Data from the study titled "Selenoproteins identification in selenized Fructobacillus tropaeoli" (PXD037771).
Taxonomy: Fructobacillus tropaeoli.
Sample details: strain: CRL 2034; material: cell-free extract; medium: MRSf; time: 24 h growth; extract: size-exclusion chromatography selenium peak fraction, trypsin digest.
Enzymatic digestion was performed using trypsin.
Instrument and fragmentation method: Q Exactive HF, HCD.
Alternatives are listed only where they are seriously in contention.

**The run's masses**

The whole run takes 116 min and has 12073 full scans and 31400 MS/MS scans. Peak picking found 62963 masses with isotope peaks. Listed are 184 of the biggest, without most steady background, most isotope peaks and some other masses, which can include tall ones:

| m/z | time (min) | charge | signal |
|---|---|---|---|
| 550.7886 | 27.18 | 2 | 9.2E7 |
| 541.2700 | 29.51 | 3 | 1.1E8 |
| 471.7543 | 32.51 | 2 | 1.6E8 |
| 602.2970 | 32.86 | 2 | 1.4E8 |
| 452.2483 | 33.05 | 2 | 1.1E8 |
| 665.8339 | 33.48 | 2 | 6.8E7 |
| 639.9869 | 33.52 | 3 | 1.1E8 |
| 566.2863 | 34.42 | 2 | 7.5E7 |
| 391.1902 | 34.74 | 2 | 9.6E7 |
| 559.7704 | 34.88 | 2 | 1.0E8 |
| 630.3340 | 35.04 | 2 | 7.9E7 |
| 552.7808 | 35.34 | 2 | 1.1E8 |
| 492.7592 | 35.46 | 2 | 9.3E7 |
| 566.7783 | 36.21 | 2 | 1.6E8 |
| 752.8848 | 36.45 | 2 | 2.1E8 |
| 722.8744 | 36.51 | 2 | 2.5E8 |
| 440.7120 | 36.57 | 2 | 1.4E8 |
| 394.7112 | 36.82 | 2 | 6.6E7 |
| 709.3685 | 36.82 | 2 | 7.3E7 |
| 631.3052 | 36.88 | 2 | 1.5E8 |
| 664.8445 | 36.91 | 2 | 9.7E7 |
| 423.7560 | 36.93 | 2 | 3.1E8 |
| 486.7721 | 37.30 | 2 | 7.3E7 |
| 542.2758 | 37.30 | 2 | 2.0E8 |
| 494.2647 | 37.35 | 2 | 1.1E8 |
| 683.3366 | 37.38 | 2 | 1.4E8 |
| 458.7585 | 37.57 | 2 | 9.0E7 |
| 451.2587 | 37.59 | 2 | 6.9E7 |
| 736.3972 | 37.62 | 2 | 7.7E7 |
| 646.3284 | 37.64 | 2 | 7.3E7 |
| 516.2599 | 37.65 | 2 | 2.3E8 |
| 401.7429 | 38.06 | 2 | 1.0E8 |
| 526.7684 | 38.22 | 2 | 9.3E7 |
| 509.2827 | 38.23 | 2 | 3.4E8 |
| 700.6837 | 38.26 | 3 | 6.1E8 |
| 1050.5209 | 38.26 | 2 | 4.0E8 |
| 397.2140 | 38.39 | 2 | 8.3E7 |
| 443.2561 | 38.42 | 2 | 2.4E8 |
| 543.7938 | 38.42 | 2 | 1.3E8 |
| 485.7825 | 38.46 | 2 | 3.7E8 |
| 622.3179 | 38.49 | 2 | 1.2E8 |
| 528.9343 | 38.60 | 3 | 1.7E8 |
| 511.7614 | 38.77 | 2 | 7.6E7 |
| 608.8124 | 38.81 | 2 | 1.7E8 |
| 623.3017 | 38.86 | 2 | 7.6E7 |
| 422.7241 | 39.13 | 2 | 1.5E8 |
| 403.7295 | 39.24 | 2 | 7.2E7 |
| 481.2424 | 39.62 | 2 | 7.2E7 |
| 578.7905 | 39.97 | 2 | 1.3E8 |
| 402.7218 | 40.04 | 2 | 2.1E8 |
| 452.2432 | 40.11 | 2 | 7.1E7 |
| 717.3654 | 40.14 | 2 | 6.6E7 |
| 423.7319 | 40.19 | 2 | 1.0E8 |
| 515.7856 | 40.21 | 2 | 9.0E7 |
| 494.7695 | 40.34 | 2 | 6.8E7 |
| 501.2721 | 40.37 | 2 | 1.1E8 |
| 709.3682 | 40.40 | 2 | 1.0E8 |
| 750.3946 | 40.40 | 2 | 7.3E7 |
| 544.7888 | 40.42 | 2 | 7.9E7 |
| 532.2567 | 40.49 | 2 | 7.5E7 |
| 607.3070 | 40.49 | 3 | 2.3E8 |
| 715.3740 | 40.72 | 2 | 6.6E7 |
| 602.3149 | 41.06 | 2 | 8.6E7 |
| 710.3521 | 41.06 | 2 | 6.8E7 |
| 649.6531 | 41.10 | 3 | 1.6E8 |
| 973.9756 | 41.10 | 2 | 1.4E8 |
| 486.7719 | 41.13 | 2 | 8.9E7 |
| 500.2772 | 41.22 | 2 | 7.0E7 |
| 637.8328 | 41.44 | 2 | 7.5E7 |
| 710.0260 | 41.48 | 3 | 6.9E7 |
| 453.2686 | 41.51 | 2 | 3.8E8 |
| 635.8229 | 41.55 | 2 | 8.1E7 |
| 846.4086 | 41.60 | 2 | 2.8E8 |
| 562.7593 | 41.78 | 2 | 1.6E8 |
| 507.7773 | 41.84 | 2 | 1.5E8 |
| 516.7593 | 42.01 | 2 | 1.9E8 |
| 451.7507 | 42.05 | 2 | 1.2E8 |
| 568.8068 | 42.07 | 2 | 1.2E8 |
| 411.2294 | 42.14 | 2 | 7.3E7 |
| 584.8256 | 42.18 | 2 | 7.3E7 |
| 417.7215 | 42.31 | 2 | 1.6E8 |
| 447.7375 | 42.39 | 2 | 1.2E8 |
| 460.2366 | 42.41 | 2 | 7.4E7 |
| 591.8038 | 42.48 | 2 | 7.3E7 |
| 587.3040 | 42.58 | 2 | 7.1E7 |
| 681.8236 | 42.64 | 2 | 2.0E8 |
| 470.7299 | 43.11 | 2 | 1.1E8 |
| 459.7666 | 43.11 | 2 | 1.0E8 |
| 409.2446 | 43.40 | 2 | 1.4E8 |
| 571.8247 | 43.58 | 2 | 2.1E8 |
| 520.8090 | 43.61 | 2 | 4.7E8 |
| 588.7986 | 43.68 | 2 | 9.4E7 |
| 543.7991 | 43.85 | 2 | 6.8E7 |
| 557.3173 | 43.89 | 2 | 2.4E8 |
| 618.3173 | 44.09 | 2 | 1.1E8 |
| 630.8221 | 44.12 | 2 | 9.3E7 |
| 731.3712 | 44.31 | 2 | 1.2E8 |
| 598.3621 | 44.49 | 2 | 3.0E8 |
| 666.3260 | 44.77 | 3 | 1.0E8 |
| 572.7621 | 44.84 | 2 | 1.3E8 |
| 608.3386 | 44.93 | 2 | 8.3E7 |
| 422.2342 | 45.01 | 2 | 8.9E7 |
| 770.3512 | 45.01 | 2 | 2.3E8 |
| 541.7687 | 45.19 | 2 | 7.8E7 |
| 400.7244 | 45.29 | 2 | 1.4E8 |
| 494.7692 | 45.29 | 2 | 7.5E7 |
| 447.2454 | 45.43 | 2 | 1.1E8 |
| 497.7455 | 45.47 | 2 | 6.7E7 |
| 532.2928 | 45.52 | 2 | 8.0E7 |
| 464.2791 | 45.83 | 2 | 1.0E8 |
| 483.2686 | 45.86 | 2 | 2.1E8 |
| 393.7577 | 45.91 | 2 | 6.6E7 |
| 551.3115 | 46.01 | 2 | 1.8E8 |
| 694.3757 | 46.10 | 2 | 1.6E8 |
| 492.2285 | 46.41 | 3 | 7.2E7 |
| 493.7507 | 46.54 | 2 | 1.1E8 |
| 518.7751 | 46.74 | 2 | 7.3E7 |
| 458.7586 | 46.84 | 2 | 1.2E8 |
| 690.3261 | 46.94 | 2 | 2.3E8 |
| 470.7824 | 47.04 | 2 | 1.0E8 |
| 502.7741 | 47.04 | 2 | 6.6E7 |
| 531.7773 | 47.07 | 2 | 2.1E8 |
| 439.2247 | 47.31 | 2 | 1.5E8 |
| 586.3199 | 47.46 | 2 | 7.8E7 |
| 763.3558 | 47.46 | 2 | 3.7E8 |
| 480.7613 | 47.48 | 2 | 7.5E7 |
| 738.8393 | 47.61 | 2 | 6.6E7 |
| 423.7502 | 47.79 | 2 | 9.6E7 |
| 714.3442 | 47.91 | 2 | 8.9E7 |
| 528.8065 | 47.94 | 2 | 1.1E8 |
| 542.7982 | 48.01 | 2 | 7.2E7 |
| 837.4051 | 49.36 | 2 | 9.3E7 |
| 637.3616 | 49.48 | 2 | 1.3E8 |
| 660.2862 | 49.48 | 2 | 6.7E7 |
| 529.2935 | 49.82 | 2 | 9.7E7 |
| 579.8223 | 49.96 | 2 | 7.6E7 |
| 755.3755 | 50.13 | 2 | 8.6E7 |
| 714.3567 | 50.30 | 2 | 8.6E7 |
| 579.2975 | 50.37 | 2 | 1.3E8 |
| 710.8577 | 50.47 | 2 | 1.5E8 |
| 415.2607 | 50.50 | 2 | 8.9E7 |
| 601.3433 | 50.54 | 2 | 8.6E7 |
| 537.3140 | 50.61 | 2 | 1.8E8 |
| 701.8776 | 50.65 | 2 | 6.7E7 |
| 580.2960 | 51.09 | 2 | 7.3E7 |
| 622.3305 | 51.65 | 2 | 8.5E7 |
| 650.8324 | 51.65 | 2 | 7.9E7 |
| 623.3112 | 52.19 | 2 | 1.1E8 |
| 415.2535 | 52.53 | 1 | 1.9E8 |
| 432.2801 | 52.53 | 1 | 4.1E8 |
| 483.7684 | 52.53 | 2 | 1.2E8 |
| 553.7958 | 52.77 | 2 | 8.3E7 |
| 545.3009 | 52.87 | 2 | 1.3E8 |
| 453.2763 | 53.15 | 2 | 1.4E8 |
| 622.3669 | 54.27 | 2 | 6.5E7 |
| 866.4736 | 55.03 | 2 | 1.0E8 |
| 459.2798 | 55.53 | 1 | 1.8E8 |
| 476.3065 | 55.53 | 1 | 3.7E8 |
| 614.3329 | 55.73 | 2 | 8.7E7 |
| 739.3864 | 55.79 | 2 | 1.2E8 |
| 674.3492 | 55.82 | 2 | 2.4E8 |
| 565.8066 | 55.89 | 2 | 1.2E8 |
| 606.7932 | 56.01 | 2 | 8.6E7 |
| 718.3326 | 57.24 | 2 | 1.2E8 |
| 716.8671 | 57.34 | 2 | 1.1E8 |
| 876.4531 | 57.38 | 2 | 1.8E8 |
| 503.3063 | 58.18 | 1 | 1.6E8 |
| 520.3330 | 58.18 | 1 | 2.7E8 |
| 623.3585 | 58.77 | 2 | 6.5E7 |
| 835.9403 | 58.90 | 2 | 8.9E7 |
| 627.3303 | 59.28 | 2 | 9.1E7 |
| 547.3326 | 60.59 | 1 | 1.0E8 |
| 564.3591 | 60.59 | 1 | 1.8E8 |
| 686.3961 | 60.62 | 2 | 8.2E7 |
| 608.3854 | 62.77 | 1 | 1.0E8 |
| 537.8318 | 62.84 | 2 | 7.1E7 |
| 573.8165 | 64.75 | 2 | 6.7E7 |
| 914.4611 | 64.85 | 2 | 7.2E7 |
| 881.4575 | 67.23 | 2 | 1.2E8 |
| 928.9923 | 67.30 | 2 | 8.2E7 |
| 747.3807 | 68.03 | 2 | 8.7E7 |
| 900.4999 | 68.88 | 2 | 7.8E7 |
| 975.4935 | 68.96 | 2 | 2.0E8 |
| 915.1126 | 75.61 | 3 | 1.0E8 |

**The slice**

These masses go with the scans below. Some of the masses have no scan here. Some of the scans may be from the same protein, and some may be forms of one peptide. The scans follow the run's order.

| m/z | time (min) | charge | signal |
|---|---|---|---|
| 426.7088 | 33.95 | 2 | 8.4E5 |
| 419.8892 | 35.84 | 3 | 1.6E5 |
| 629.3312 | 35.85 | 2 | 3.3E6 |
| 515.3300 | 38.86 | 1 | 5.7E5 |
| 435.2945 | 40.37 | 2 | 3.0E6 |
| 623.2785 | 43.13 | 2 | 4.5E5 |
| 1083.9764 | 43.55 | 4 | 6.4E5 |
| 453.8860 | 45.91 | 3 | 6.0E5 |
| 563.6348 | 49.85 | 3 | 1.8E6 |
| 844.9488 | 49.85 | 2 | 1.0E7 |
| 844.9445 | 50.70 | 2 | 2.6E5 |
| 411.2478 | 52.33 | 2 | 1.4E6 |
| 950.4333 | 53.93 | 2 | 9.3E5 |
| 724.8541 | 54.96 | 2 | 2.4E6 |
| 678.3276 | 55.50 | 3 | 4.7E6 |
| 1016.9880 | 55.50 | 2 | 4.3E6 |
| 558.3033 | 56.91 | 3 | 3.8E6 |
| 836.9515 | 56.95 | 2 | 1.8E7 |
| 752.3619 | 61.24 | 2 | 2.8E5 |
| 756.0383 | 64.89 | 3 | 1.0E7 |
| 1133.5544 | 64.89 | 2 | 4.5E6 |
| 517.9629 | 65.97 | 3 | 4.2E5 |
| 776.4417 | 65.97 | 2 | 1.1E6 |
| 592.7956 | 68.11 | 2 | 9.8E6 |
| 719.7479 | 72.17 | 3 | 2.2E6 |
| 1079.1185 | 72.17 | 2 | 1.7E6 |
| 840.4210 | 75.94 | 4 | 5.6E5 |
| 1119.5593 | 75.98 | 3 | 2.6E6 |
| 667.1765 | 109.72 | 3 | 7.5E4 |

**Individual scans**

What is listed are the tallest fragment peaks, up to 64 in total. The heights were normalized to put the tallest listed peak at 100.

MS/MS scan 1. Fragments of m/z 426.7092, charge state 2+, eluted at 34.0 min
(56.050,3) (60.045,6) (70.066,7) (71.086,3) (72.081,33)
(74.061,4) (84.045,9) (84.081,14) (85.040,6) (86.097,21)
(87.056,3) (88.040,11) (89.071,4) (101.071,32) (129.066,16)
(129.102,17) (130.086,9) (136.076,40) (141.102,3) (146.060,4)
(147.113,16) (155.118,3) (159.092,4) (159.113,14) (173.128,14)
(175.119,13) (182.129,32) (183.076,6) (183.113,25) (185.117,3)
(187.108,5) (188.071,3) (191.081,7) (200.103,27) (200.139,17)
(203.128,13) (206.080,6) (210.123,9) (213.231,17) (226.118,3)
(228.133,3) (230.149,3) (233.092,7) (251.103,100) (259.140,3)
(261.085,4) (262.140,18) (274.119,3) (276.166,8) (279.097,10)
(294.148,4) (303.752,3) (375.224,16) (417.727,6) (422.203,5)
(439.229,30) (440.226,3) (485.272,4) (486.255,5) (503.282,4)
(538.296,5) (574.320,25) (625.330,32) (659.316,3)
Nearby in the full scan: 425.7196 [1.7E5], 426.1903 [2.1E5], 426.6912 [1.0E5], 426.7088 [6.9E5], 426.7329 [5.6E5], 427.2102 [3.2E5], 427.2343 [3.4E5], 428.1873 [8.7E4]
Proposed peptides:
- DYAQIDK (99%)
Annotation:
- 147.113: y1
- 262.140: y2
- 375.224: y3
- 503.282: y4
- 574.320: y5
- 279.097: b2
- 129.102: y1-H2O
- 130.086: y1-NH3
- 485.272: y4-H2O
- 486.255: y4-NH3
- 261.085: b2-H2O
- 88.040: a1
- 251.103: a2
- 84.045: imm Q-NH3
- 84.081: imm K-NH3
- 86.097: imm L/I
- 101.071: imm Q
- 136.076: imm Y

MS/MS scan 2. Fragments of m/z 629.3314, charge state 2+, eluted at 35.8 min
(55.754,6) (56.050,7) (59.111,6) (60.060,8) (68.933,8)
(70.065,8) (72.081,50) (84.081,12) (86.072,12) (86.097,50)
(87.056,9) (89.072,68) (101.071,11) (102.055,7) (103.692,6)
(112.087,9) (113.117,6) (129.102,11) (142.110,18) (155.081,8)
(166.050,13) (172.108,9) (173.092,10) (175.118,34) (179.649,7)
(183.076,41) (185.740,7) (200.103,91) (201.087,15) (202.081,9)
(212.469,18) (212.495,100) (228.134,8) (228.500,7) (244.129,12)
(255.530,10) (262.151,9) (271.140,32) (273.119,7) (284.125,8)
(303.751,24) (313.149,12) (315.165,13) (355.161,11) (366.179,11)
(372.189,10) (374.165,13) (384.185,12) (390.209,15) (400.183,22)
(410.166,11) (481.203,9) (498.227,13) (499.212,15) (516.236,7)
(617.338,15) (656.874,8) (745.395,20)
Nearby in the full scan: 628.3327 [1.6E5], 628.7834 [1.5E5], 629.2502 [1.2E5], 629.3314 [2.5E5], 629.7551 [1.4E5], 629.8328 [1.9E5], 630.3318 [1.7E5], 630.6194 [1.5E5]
Proposed peptides:
- AQAEIQNIQSR (99%)
Annotation:
- 175.118: y1
- 262.151: y2
- 390.209: y3
- 617.338: y5
- 745.395: y6
- 200.103: b2
- 271.140: b3
- 400.183: b4
- 183.076: b2-NH3
- 172.108: a2
- 372.189: a4
- 86.097: imm L/I
- 87.056: imm N
- 101.071: imm Q
- 102.055: imm E
- 112.087: imm R-NH3

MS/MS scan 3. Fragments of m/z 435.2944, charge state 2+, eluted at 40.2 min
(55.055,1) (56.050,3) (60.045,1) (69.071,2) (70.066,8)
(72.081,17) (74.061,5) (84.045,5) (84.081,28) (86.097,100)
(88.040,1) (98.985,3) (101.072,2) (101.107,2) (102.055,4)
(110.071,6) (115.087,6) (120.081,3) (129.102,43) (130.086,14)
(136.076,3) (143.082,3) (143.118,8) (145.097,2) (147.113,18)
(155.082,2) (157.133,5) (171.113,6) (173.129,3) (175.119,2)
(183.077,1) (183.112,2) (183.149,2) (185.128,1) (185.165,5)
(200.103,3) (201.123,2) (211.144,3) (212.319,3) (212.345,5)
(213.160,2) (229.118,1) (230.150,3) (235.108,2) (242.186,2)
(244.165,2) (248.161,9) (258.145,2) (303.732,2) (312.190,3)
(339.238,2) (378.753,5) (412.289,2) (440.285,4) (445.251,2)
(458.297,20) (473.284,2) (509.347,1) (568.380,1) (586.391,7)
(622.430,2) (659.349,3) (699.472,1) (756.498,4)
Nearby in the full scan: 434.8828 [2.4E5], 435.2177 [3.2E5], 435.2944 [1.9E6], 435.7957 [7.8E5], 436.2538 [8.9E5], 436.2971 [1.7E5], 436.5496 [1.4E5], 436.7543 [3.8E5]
Proposed peptides:
- LGIKPITK (99%)
Annotation:
- 147.113: y1
- 248.161: y2
- 458.297: y4
- 586.391: y5
- 699.472: y6
- 756.498: y7
- 378.753: y7(2+)
- 171.113: b2
- 412.289: b4
- 509.347: b5
- 622.430: b6
- 129.102: y1-H2O
- 130.086: y1-NH3
- 230.150: y2-H2O
- 440.285: y4-H2O
- 568.380: y5-H2O
- 143.118: a2
- 183.149: PI-CO internal
- 211.144: PI internal
- 242.186: IK internal
- 312.190: PIT internal
- 339.238: IKP internal
- 70.066: imm P
- 74.061: imm T
- 84.081: imm K-NH3
- 86.097: imm L/I
- 101.107: imm K

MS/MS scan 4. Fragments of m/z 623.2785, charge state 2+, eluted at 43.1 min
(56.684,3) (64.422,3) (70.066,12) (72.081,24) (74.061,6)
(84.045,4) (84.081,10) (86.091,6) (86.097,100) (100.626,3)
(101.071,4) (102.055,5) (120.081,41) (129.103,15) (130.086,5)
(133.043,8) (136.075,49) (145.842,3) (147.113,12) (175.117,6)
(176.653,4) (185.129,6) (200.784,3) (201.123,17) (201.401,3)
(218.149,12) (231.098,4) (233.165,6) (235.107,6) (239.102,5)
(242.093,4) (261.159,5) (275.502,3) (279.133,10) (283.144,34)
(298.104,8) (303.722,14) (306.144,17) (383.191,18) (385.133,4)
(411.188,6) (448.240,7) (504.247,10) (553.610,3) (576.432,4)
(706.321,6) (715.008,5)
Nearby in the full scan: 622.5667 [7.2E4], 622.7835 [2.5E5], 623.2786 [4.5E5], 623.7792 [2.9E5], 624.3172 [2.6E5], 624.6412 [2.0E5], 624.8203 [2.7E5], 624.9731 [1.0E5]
Proposed peptides:
- (pyro)-QADIEEETEAK (99%)
Annotation:
- 147.113: y1
- 218.149: y2
- 448.240: y4
- 706.321: y6
- 298.104: b3
- 411.188: b4
- 129.103: y1-H2O
- 130.086: y1-NH3
- 201.123: y2-NH3
- 84.045: a1
- 383.191: a4
- 74.061: imm T
- 84.081: imm K-NH3
- 86.097: imm L/I
- 101.071: imm Q
- 102.055: imm E

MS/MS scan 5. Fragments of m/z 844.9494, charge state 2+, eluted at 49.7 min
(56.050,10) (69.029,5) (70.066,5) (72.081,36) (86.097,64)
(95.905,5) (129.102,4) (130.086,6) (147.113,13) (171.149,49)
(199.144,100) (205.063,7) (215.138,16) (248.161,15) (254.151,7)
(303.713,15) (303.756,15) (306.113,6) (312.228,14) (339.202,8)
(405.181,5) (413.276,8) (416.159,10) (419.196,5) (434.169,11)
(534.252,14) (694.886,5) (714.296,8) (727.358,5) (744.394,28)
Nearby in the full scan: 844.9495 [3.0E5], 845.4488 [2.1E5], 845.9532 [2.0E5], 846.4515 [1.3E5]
Proposed peptides:
- VVITGM(ox)GAVTPLGNDTK (90%)
Annotation:
- 147.113: y1
- 248.161: y2
- 534.252: y5
- 744.394: y7
- 199.144: b2
- 312.228: b3
- 413.276: b4
- 129.102: y1-H2O
- 130.086: y1-NH3
- 727.358: y7-NH3
- 171.149: a2
- 205.063: GM(ox) internal
- 215.138: IT internal
- 306.113: TGM(ox) internal
- 419.196: ITGM(ox) internal
- 70.066: imm P
- 72.081: imm V
- 86.097: imm L/I

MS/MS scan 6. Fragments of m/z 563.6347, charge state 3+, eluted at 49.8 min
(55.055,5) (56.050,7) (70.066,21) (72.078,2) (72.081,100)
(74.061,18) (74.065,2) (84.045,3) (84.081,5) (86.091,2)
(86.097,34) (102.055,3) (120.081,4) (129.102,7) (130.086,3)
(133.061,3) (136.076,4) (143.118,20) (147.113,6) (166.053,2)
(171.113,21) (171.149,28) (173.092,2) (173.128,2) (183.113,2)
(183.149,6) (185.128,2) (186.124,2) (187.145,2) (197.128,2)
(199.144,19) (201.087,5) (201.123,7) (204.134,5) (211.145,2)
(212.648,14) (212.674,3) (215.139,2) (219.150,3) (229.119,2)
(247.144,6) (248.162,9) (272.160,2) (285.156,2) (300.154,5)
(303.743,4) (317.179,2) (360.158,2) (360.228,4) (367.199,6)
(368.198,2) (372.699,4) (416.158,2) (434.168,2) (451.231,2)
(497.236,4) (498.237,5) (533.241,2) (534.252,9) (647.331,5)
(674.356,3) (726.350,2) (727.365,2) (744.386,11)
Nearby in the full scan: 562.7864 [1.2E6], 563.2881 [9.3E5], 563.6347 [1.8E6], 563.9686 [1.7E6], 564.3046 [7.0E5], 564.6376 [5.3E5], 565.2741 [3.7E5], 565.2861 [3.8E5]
Same neutral mass as scan 5, in a different charge state and at about the same time. Shared peaks include scan 5's b2, y1, y2, y5 and y7.
Proposed peptides:
- VVITGM(ox)GAVTPLGNDTK (90%)
Annotation:
- 147.113: y1
- 74.061: y1(2+)
- 248.162: y2
- 534.252: y5
- 647.331: y6
- 744.386: y7
- 372.699: y7(2+)
- 199.144: b2
- 674.356: b7
- 129.102: y1-H2O
- 130.086: y1-NH3
- 173.092: y3-H2O(2+)
- 727.365: y7-NH3
- 171.149: a2
- 173.128: VT-CO internal
- 183.113: VT-H2O internal
- 183.149: PL-CO internal
- 187.145: IT-CO internal
- 197.128: IT-H2O internal
- 201.123: VT internal
- 211.145: PL internal
- 215.139: IT internal
- 272.160: ITG internal
- 285.156: LGN internal
- 497.236: PLGND internal
- 70.066: imm P
- 72.081: imm V
- 84.081: imm K-NH3
- 86.097: imm L/I
Likely interfering peptide: VAEVDIMYGK, 2+, precursor 562.79. Ions: b2 171.113, y2 204.134, b3 300.154, y3 367.199, y4 498.237, y6 726.350

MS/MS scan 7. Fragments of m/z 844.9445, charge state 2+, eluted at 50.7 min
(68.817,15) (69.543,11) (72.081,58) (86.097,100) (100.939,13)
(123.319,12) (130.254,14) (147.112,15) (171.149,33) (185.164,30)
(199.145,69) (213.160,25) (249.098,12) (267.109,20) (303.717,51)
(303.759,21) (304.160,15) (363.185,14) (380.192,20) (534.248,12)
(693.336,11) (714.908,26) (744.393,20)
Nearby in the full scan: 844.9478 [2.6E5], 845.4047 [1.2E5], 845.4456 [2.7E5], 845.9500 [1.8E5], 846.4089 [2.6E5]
The same neutral mass as scan 6, in a different charge state. Shared peaks include that scan's b2, y1, y5 and y7.
Proposed peptides:
- VVITGM(ox)GAVTPLGNDTK (90%)
Annotation:
- 147.112: y1
- 363.185: y3
- 534.248: y5
- 744.393: y7
- 199.145: b2
- 171.149: a2
- 185.164: VI-CO internal
- 213.160: VI internal
- 72.081: imm V
- 86.097: imm L/I

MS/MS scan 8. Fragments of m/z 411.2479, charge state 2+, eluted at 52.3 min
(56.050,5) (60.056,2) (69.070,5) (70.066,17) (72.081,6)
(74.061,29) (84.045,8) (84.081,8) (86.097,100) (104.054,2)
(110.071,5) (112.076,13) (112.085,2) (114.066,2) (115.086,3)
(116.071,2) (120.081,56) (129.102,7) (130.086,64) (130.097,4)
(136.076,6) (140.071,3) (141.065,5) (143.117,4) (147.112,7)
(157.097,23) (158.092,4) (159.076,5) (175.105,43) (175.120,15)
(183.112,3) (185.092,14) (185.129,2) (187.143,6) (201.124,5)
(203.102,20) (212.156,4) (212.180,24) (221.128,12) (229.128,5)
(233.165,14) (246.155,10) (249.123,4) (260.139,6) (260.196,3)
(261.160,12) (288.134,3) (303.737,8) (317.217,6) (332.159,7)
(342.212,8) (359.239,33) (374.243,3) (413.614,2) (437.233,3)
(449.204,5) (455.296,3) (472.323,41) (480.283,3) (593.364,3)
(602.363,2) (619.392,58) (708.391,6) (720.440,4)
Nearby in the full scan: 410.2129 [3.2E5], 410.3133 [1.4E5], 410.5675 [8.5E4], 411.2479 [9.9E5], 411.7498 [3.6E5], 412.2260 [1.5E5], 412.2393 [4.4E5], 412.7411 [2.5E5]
Proposed peptides:
- TTFLLAR (99%)
Annotation:
- 175.120: y1
- 246.155: y2
- 359.239: y3
- 472.323: y4
- 619.392: y5
- 720.440: y6
- 203.102: b2
- 158.092: y1-NH3
- 229.128: y2-NH3
- 342.212: y3-NH3
- 455.296: y4-NH3
- 602.363: y5-NH3
- 185.092: b2-H2O
- 332.159: b3-H2O
- 74.061: a1
- 175.105: a2
- 185.129: LA internal
- 221.128: TF-CO internal
- 233.165: FL-CO internal
- 249.123: TF internal
- 261.160: FL internal
- 374.243: FLL internal
- 86.097: imm L/I
- 120.081: imm F

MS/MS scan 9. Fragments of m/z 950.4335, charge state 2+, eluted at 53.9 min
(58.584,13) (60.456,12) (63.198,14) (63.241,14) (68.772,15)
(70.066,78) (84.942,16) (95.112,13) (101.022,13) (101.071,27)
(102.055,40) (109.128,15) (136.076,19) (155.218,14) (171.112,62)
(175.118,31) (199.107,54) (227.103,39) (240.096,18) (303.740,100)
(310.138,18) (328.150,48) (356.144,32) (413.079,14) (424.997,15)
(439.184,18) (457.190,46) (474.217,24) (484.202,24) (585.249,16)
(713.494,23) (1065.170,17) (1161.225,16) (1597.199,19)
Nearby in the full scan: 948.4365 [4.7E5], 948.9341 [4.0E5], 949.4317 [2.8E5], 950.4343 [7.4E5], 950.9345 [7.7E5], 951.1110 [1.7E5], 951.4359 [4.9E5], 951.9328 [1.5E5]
Proposed peptides:
- TPEEQQAASMASMSLYR (90%)
Annotation:
- 175.118: y1
- 199.107: b2
- 328.150: b3
- 457.190: b4
- 585.249: b5
- 310.138: b3-H2O
- 439.184: b4-H2O
- 171.112: a2
- 227.103: PE internal
- 356.144: PEE internal
- 484.202: PEEQ internal
- 70.066: imm P
- 101.071: imm Q
- 102.055: imm E
- 136.076: imm Y

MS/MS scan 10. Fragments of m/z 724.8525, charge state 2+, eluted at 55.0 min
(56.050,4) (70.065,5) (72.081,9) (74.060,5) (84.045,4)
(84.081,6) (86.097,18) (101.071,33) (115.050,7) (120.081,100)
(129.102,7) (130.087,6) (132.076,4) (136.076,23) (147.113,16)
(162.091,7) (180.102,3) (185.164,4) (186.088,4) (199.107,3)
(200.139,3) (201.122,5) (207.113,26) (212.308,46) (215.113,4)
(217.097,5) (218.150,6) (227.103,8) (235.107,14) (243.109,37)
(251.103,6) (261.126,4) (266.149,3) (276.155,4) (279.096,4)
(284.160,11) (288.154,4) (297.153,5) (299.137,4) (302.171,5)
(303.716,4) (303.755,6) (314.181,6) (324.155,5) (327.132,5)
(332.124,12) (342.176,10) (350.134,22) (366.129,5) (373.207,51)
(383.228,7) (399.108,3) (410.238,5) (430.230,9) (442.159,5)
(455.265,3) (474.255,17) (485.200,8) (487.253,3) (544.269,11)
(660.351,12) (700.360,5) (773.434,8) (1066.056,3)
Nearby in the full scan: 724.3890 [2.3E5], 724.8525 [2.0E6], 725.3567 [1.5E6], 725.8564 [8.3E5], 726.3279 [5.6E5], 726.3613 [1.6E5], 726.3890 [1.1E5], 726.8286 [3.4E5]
Proposed peptides:
- FSDYYLSVTPEK (99%)
Annotation:
- 147.113: y1
- 276.155: y2
- 373.207: y3
- 474.255: y4
- 660.351: y6
- 773.434: y7
- 235.107: b2
- 350.134: b3
- 129.102: y1-H2O
- 130.087: y1-NH3
- 217.097: b2-H2O
- 332.124: b3-H2O
- 207.113: a2
- 199.107: TP internal
- 201.122: LS internal
- 227.103: PE internal
- 251.103: DY-CO internal
- 279.096: DY internal
- 288.154: SVT internal
- 299.137: YY-CO internal
- 327.132: YY internal
- 366.129: SDY internal
- 442.159: DYY internal
- 70.065: imm P
- 72.081: imm V
- 74.060: imm T
- 84.045: imm E-H2O
- 84.081: imm K-NH3
- 86.097: imm L/I
- 120.081: imm F
- 136.076: imm Y
Likely interfering peptide: GGQVLM(ox)FGVGGPDAK, 2+, precursor 724.86. Ions: b2 115.050, y2 218.150, b3 243.109, b4 342.176, y4 430.230, y5 487.253, y6 544.269, y8 700.360

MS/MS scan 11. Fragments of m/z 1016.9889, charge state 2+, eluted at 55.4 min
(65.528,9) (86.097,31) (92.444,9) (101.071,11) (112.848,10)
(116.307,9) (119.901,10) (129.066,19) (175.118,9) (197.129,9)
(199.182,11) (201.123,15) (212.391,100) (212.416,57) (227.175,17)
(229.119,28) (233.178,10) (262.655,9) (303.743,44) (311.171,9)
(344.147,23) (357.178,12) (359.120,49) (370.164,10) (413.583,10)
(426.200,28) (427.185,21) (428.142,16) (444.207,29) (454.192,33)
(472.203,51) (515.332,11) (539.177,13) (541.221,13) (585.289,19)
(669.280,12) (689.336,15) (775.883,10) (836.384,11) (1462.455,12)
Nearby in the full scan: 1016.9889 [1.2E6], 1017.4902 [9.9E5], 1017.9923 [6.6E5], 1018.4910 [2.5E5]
Proposed peptides:
- GADDLLSQPASAAFGTNQNR (90%)
Annotation:
- 175.118: y1
- 689.336: y6
- 129.066: b2
- 359.120: b4
- 472.203: b5
- 585.289: b6
- 454.192: b5-H2O
- 101.071: a2
- 444.207: a5
- 344.147: DDL internal
- 86.097: imm L/I

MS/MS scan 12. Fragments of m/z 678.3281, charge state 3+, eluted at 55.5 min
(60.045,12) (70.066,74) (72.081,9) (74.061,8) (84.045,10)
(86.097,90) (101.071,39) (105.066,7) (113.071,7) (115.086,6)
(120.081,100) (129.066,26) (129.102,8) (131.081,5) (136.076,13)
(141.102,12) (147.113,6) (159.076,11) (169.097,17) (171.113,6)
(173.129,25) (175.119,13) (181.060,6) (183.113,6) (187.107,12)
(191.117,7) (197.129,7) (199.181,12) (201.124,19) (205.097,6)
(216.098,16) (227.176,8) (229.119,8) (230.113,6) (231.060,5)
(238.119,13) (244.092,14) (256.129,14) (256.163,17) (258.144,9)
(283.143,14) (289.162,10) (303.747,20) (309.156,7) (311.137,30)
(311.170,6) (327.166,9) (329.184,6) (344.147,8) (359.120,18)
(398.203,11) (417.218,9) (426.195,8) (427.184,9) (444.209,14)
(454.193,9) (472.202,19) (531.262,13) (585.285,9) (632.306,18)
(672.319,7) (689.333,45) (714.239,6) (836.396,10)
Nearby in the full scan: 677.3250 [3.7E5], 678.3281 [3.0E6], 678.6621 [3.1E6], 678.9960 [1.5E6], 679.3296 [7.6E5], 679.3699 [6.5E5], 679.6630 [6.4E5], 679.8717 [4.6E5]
Same neutral mass as scan 11, in a different charge state and at about the same time. The peaks in common include scan 11's b2, b4, b5, b6, y1 and y6.
Proposed peptides:
- GADDLLSQPASAAFGTNQNR (99%)
Annotation:
- 175.119: y1
- 289.162: y2
- 417.218: y3
- 531.262: y4
- 632.306: y5
- 689.333: y6
- 836.396: y7
- 129.066: b2
- 244.092: b3
- 359.120: b4
- 472.202: b5
- 585.285: b6
- 672.319: b7
- 454.193: b5-H2O
- 101.071: a2
- 216.098: a3
- 444.209: a5
- 131.081: AS-CO internal
- 141.102: PA-CO internal
- 159.076: AS internal
- 169.097: PA internal
- 173.129: LS-CO internal
- 183.113: LS-H2O internal
- 199.181: LL-CO internal
- 201.124: LS internal
- 205.097: FG internal
- 227.176: LL internal
- 229.119: DL internal
- 230.113: ASA internal
- 231.060: DD internal
- 238.119: PAS-H2O internal
- 256.129: PAS internal
- 311.170: LSQ-H2O internal
- 327.166: PASA internal
- 329.184: LSQ internal
- 344.147: DDL internal
- 398.203: PASAA internal
- 60.045: imm S
- 70.066: imm P
- 74.061: imm T
- 84.045: imm Q-NH3
- 86.097: imm L/I
- 120.081: imm F

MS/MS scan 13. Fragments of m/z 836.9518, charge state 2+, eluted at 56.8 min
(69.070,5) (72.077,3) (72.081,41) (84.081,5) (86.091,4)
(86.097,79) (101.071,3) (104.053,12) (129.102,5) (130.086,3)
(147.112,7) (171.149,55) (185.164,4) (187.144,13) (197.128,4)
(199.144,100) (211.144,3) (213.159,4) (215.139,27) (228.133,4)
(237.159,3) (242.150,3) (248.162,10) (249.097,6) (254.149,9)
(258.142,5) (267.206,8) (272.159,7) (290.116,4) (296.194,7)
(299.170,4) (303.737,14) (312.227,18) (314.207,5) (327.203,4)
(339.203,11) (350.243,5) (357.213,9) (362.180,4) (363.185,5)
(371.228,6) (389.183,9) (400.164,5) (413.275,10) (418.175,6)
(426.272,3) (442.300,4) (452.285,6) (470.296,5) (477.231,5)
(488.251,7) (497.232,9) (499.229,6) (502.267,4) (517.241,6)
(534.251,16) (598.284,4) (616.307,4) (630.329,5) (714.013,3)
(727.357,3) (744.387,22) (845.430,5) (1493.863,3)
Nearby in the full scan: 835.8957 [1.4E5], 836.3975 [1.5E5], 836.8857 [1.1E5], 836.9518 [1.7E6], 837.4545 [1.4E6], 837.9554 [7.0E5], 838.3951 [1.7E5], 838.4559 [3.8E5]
Relative to scan 7, the neutral mass is about 15.99 Da lighter. Shared peaks include scan 7's b2, y1, y3, y5 and y7.
Proposed peptides:
- VVITGMGAVTPLGNDTK (99%)
Annotation:
- 147.112: y1
- 248.162: y2
- 363.185: y3
- 477.231: y4
- 534.251: y5
- 744.387: y7
- 845.430: y8
- 199.144: b2
- 312.227: b3
- 413.275: b4
- 470.296: b5
- 129.102: y1-H2O
- 130.086: y1-NH3
- 727.357: y7-NH3
- 452.285: b5-H2O
- 171.149: a2
- 442.300: a5
- 185.164: VI-CO internal
- 187.144: IT-CO internal
- 197.128: IT-H2O internal
- 211.144: PL internal
- 213.159: VI internal
- 215.139: IT internal
- 228.133: GAV internal
- 254.149: ITG-H2O internal
- 272.159: ITG internal
- 290.116: TGM internal
- 296.194: VIT-H2O internal
- 314.207: VIT internal
- 371.228: VITG internal
- 497.232: PLGND internal
- 598.284: PLGNDT internal
- 72.081: imm V
- 84.081: imm K-NH3
- 86.097: imm L/I
- 104.053: imm M

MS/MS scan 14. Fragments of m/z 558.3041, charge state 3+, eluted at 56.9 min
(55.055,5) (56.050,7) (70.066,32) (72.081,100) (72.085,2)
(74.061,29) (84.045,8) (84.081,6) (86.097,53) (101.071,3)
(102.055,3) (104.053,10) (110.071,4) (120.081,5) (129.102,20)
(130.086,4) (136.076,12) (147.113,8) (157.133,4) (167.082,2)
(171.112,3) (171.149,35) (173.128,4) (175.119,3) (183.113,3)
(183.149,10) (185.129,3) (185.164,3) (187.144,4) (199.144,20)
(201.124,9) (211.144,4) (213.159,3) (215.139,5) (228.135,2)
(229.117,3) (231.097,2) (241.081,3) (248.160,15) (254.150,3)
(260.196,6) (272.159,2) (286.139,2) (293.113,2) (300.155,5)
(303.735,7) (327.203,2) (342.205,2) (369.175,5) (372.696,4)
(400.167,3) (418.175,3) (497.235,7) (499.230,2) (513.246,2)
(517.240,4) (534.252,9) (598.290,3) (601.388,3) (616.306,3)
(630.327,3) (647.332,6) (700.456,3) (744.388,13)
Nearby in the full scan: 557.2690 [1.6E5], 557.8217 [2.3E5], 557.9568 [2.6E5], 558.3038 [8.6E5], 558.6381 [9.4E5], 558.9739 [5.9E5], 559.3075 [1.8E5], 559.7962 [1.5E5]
The same neutral mass as scan 13, at another charge and at about the same time. Recurring here: scan 13's b2, y1, y2, y5 and y7.
Proposed peptides:
- VVITGMGAVTPLGNDTK (90%)
Annotation:
- 147.113: y1
- 74.061: y1(2+)
- 248.160: y2
- 534.252: y5
- 647.332: y6
- 744.388: y7
- 372.696: y7(2+)
- 199.144: b2
- 129.102: y1-H2O
- 130.086: y1-NH3
- 171.149: a2
- 171.112: AV internal
- 173.128: VT-CO internal
- 183.113: VT-H2O internal
- 183.149: PL-CO internal
- 185.164: VI-CO internal
- 187.144: IT-CO internal
- 201.124: VT internal
- 211.144: PL internal
- 213.159: VI internal
- 215.139: IT internal
- 228.135: GAV internal
- 254.150: ITG-H2O internal
- 272.159: ITG internal
- 497.235: PLGND internal
- 70.066: imm P
- 72.081: imm V
- 84.081: imm K-NH3
- 86.097: imm L/I
- 104.053: imm M

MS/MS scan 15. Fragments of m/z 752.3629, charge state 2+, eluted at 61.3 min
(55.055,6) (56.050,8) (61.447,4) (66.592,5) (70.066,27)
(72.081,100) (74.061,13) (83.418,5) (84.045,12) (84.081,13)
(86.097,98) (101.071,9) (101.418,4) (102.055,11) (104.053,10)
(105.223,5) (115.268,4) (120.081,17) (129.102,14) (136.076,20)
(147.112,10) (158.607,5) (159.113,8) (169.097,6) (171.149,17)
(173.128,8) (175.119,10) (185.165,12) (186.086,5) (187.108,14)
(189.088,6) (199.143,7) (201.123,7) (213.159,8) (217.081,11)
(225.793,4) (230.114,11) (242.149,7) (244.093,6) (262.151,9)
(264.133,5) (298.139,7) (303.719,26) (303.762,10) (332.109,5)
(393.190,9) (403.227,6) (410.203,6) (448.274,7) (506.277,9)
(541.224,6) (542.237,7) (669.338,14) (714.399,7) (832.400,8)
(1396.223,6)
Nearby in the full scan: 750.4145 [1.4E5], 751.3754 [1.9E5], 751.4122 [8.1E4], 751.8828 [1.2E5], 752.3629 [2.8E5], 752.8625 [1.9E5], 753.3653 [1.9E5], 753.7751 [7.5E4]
Proposed peptides:
- VSEDQLYYLMSR (99%)
Annotation:
- 175.119: y1
- 262.151: y2
- 393.190: y3
- 506.277: y4
- 669.338: y5
- 832.400: y6
- 187.108: b2
- 169.097: b2-H2O
- 298.139: b3-H2O
- 541.224: b5-H2O
- 159.113: a2
- 189.088: SE-CO internal
- 217.081: SE internal
- 242.149: QL internal
- 244.093: DQ internal
- 332.109: SED internal
- 72.081: imm V
- 84.045: imm E-H2O
- 86.097: imm L/I
- 101.071: imm Q
- 102.055: imm E
- 104.053: imm M
- 136.076: imm Y

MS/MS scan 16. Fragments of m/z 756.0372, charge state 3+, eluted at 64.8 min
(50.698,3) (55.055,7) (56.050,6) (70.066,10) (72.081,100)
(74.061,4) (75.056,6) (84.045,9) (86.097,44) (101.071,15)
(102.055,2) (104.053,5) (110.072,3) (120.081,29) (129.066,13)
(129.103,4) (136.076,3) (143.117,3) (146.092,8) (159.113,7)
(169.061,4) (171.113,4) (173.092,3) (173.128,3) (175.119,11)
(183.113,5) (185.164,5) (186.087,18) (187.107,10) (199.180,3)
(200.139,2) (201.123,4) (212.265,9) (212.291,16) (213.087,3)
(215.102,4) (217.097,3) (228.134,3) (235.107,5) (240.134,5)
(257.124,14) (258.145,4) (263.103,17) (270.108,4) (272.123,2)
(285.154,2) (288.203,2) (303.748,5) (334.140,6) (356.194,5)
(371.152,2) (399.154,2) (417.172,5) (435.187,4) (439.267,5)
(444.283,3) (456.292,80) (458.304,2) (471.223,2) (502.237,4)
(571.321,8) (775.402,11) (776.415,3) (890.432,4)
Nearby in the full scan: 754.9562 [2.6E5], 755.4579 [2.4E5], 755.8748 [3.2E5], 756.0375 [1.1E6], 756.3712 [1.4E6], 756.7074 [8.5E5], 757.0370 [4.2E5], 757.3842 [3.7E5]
Proposed peptides:
- FDATETGISVAGQVDGFDPALR (90%)
Annotation:
- 175.119: y1
- 288.203: y2
- 456.292: y4
- 571.321: y5
- 775.402: y7
- 890.432: y8
- 263.103: b2
- 334.140: b3
- 435.187: b4
- 439.267: y4-NH3
- 417.172: b4-H2O
- 235.107: a2
- 129.066: AG internal
- 143.117: GI-CO internal
- 159.113: SV-CO internal
- 171.113: GI internal
- 173.092: AT internal
- 173.128: IS-CO internal
- 183.113: IS-H2O internal
- 186.087: GQ internal
- 187.107: SV internal
- 200.139: QV-CO internal
- 201.123: IS internal
- 213.087: DP internal
- 215.102: VD internal
- 228.134: QV internal
- 240.134: GIS-H2O internal
- 257.124: AGQ internal
- 258.145: GIS internal
- 272.123: VDG internal
- 285.154: GQV internal
- 356.194: VAGQ internal
- 70.066: imm P
- 72.081: imm V
- 74.061: imm T
- 84.045: imm E-H2O
- 86.097: imm L/I
- 101.071: imm Q
- 102.055: imm E
- 120.081: imm F

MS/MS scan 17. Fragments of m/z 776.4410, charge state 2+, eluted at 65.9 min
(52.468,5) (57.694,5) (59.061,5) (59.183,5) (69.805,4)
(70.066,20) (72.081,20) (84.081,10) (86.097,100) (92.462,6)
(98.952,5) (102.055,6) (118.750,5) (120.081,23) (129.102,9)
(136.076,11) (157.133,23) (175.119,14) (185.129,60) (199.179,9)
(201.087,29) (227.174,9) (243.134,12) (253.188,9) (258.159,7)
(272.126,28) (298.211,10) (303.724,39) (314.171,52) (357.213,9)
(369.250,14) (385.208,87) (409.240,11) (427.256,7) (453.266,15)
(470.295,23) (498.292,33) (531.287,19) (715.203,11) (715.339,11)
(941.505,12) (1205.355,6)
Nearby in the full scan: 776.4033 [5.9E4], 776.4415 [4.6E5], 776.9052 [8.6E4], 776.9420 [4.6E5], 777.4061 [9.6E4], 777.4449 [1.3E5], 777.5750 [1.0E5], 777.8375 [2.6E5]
Proposed peptides:
- LAEAILPVVDNLER (99%)
Annotation:
- 175.119: y1
- 531.287: y4
- 941.505: y8
- 185.129: b2
- 314.171: b3
- 385.208: b4
- 498.292: b5
- 157.133: a2
- 357.213: a4
- 470.295: a5
- 199.179: IL-CO internal
- 201.087: AE internal
- 227.174: IL internal
- 243.134: LE internal
- 272.126: AEA internal
- 298.211: AIL internal
- 427.256: EAIL internal
- 70.066: imm P
- 72.081: imm V
- 86.097: imm L/I
- 102.055: imm E

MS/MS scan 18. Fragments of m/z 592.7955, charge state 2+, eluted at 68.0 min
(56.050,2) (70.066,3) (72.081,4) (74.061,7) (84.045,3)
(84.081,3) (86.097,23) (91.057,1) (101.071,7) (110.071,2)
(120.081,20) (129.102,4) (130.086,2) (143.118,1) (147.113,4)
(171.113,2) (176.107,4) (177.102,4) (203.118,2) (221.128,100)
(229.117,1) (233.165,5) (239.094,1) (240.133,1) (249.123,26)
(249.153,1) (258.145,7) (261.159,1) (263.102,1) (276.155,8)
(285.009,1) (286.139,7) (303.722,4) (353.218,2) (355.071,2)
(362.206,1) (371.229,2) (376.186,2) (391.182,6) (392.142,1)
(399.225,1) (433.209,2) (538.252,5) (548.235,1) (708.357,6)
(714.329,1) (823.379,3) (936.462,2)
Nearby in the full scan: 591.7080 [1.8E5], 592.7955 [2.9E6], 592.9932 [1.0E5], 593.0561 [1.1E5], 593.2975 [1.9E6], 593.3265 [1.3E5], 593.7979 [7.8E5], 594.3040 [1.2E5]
Proposed peptides:
- TFLDGLFDEK (99%)
Annotation:
- 147.113: y1
- 276.155: y2
- 391.182: y3
- 538.252: y4
- 708.357: y6
- 823.379: y7
- 936.462: y8
- 249.123: b2
- 362.206: b3
- 129.102: y1-H2O
- 130.086: y1-NH3
- 258.145: y2-H2O
- 74.061: a1
- 221.128: a2
- 143.118: GL-CO internal
- 171.113: GL internal
- 229.117: LD internal
- 233.165: FL-CO internal
- 261.159: FL internal
- 263.102: FD internal
- 286.139: LDG internal
- 376.186: FLD internal
- 392.142: FDE internal
- 399.225: LDGL internal
- 433.209: FLDG internal
- 84.045: imm E-H2O
- 84.081: imm K-NH3
- 86.097: imm L/I
- 120.081: imm F

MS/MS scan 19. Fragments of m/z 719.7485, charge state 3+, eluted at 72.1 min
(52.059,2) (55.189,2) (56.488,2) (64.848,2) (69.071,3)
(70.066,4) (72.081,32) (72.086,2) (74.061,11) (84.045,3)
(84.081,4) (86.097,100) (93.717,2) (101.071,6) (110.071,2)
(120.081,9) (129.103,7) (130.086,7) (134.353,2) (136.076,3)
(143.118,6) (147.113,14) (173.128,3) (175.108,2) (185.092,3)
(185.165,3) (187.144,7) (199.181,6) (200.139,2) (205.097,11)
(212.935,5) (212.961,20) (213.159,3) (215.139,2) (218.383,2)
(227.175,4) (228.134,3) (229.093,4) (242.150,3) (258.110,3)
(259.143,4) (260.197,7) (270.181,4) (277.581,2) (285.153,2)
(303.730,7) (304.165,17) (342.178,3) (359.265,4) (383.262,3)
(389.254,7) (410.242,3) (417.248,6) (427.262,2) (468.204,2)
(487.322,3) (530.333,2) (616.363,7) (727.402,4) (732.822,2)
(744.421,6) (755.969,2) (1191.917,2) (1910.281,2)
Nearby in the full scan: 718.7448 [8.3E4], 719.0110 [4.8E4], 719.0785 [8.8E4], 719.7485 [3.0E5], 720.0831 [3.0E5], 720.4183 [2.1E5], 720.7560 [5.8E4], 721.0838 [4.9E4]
Proposed peptides:
- FGVILGNGIGGLTTIQEQVIK (99%)
Annotation:
- 147.113: y1
- 74.061: y1(2+)
- 260.197: y2
- 359.265: y3
- 487.322: y4
- 616.363: y5
- 744.421: y6
- 205.097: b2
- 304.165: b3
- 417.248: b4
- 530.333: b5
- 129.103: y1-H2O
- 130.086: y1-NH3
- 727.402: y6-NH3
- 389.254: a4
- 185.165: VI-CO internal
- 187.144: LT-CO internal
- 199.181: IL-CO internal
- 200.139: QV-CO internal
- 213.159: VI internal
- 215.139: LT internal
- 227.175: IL internal
- 228.134: QV internal
- 229.093: GNG internal
- 242.150: IQ internal
- 258.110: QE internal
- 270.181: GVI internal
- 285.153: LGN internal
- 342.178: LGNG internal
- 383.262: GVIL internal
- 72.081: imm V
- 84.045: imm E-H2O
- 84.081: imm K-NH3
- 86.097: imm L/I
- 101.071: imm Q
- 120.081: imm F

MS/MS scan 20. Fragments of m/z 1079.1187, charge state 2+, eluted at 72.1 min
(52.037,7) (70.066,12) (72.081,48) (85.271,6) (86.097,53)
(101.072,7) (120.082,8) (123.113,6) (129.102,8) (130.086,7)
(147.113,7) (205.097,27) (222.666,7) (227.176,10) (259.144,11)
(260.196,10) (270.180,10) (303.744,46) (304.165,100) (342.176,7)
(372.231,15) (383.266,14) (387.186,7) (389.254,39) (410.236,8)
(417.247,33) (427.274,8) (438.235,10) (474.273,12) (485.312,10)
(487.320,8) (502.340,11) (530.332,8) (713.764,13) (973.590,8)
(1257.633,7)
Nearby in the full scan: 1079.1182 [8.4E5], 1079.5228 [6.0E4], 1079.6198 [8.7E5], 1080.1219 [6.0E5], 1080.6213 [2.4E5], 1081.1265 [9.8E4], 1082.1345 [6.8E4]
The same neutral mass as scan 19, in a different charge state and at about the same time. Recurring here: scan 19's b2, b3, b4, b5, y1, y2 and y4.
Proposed peptides:
- FGVILGNGIGGLTTIQEQVIK (90%)
Annotation:
- 147.113: y1
- 260.196: y2
- 487.320: y4
- 205.097: b2
- 304.165: b3
- 417.247: b4
- 530.332: b5
- 129.102: y1-H2O
- 130.086: y1-NH3
- 389.254: a4
- 502.340: a5
- 227.176: IL internal
- 270.180: GVI internal
- 342.176: LGNG internal
- 383.266: GVIL internal
- 72.081: imm V
- 86.097: imm L/I
- 101.072: imm Q
- 120.082: imm F

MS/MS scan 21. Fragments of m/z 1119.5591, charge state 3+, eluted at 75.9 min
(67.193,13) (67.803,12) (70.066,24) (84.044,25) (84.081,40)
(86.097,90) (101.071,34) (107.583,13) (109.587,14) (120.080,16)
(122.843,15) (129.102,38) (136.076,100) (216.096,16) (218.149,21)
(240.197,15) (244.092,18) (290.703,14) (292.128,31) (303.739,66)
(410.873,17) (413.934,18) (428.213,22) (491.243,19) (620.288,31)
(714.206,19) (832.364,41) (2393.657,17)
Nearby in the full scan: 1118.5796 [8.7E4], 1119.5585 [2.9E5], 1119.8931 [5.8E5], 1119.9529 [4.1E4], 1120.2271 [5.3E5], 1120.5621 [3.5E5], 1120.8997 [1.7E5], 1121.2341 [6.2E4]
Proposed peptides:
- KLDLFSQYAIDASYQALDQAGLLPDEGSEAK (60%)
Annotation:
- 218.149: y2
- 491.243: y5
- 620.288: y6
- 832.364: y8
- 129.102: y1-H2O
- 216.096: SQ internal
- 244.092: DQ internal
- 292.128: QY internal
- 428.213: QALD internal
- 70.066: imm P
- 84.044: imm E-H2O
- 84.081: imm K-NH3
- 86.097: imm L/I
- 101.071: imm Q
- 120.080: imm F
- 136.076: imm Y

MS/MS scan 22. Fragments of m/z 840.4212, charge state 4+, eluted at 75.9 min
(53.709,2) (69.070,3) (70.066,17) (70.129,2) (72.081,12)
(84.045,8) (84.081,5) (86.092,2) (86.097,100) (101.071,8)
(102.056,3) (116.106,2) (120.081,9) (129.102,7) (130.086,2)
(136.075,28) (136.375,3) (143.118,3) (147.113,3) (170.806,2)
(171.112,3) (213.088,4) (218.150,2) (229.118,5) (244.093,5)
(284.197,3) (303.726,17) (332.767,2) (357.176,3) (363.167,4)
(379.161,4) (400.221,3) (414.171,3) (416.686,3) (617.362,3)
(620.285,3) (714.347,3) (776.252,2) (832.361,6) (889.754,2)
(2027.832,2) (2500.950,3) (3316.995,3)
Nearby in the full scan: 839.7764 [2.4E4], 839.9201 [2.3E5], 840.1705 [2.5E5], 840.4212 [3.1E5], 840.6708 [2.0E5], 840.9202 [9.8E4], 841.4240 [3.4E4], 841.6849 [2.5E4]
Proposed peptides:
- KLDLFSQYAIDASYQALDQAGLLPDEGSEAK selected as M+2 (60%)
Annotation:
- 147.113: y1
- 218.150: y2
- 620.285: y6
- 832.361: y8
- 416.686: y8(2+)
- 617.362: b5
- 129.102: y1-H2O
- 130.086: y1-NH3
- 143.118: GL-CO internal
- 171.112: GL internal
- 213.088: PD internal
- 229.118: LD internal
- 244.093: DQ internal
- 284.197: GLL internal
- 357.176: LDQ internal
- 363.167: FSQ internal
- 379.161: SQY internal
- 70.066: imm P
- 84.045: imm E-H2O
- 84.081: imm K-NH3
- 86.097: imm L/I
- 101.071: imm Q
- 102.056: imm E
- 120.081: imm F
- 136.075: imm Y

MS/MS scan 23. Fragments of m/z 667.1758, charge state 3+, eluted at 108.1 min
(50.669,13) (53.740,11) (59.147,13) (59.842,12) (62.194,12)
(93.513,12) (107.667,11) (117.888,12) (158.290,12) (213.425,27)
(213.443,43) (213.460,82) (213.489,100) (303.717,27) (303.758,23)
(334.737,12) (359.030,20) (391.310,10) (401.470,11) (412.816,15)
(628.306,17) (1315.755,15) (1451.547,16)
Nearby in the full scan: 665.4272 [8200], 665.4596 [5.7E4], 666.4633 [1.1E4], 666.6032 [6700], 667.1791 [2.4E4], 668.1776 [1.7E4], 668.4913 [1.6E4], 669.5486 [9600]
Proposed peptides: no reliable match

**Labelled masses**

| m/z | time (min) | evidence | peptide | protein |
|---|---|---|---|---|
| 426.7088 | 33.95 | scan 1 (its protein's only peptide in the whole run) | DYAQIDK | mraZ (rests on one peptide) |
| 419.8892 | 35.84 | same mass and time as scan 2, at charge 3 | AQAEIQNIQSR | grpE |
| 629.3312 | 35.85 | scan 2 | AQAEIQNIQSR | grpE |
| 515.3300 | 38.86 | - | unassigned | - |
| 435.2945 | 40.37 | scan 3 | LGIKPITK | 3-oxoacyl-[acyl-carrier-protein] synthase 2 (A0ABN9YS26) |
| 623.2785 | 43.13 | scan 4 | (pyro)-QADIEEETEAK | grpE |
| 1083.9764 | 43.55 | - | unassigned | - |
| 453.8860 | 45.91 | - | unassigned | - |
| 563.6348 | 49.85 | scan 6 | VVITGM(ox)GAVTPLGNDTK | 3-oxoacyl-[acyl-carrier-protein] synthase 2 (A0ABN9YS26) |
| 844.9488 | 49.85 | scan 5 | VVITGM(ox)GAVTPLGNDTK | 3-oxoacyl-[acyl-carrier-protein] synthase 2 (A0ABN9YS26) |
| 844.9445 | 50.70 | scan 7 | VVITGM(ox)GAVTPLGNDTK | 3-oxoacyl-[acyl-carrier-protein] synthase 2 (A0ABN9YS26) |
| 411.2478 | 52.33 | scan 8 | TTFLLAR | Galactose mutarotase (A0A3F3H1H6) |
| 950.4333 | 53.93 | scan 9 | TPEEQQAASMASMSLYR | oxaA2 |
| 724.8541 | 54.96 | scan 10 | FSDYYLSVTPEK | Galactose mutarotase (A0A3F3H1H6) |
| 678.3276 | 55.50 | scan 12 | GADDLLSQPASAAFGTNQNR | oxaA2 |
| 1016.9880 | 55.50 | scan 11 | GADDLLSQPASAAFGTNQNR | oxaA2 |
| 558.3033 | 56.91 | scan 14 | VVITGMGAVTPLGNDTK | 3-oxoacyl-[acyl-carrier-protein] synthase 2 (A0ABN9YS26) |
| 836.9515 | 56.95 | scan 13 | VVITGMGAVTPLGNDTK | 3-oxoacyl-[acyl-carrier-protein] synthase 2 (A0ABN9YS26) |
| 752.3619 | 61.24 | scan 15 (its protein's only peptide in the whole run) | VSEDQLYYLMSR | sufB (rests on one peptide) |
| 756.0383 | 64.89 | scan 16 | FDATETGISVAGQVDGFDPALR | 3-oxoacyl-[acyl-carrier-protein] synthase 2 (A0ABN9YS26) |
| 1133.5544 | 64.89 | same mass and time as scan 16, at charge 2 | FDATETGISVAGQVDGFDPALR | 3-oxoacyl-[acyl-carrier-protein] synthase 2 (A0ABN9YS26) |
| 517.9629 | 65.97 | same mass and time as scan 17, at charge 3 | LAEAILPVVDNLER | grpE |
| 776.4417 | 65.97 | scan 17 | LAEAILPVVDNLER | grpE |
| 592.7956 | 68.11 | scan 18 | TFLDGLFDEK | 3-oxoacyl-[acyl-carrier-protein] synthase 2 (A0ABN9YS26) |
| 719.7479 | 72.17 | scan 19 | FGVILGNGIGGLTTIQEQVIK | 3-oxoacyl-[acyl-carrier-protein] synthase 2 (A0ABN9YS26) |
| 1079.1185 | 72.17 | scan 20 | FGVILGNGIGGLTTIQEQVIK | 3-oxoacyl-[acyl-carrier-protein] synthase 2 (A0ABN9YS26) |
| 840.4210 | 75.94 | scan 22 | KLDLFSQYAIDASYQALDQAGLLPDEGSEAK selected as M+2 (uncertain) | 3-oxoacyl-[acyl-carrier-protein] synthase 2 (A0ABN9YS26), if the peptide is right |
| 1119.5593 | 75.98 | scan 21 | KLDLFSQYAIDASYQALDQAGLLPDEGSEAK (uncertain) | 3-oxoacyl-[acyl-carrier-protein] synthase 2 (A0ABN9YS26), if the peptide is right |
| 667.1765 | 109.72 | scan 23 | unassigned | - |

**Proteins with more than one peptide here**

- Scans 2, 4 and 17: 3 peptides of Protein GrpE (grpE, A0A3F3H5W9). These scans cover residues 12-22, 71-81 and 97-110 of its 201 residues.
- Scans 3, 5, 6, 7, 13, 14, 16, 18, 19 and 20: 5 peptides of 3-oxoacyl-[acyl-carrier-protein] synthase 2 (R53137_KAKDMLNK_00838, A0ABN9YS26). These scans cover residues 4-60 and 107-127 of its 416 residues. Scans 21 and 22 may belong here too.
- Scans 8 and 10: 2 peptides of Galactose mutarotase (FTRO_0020740, A0A3F3H1H6). These scans cover residues 155-166 and 213-219 of its 291 residues.
- Scans 9, 11 and 12: 2 peptides of Membrane protein insertase Oxa1/YidC/SpoIIIJ (YidC) (oxaA2, A0A3F3H1V9). These scans cover residues 107-123 and 262-281 of its 315 residues.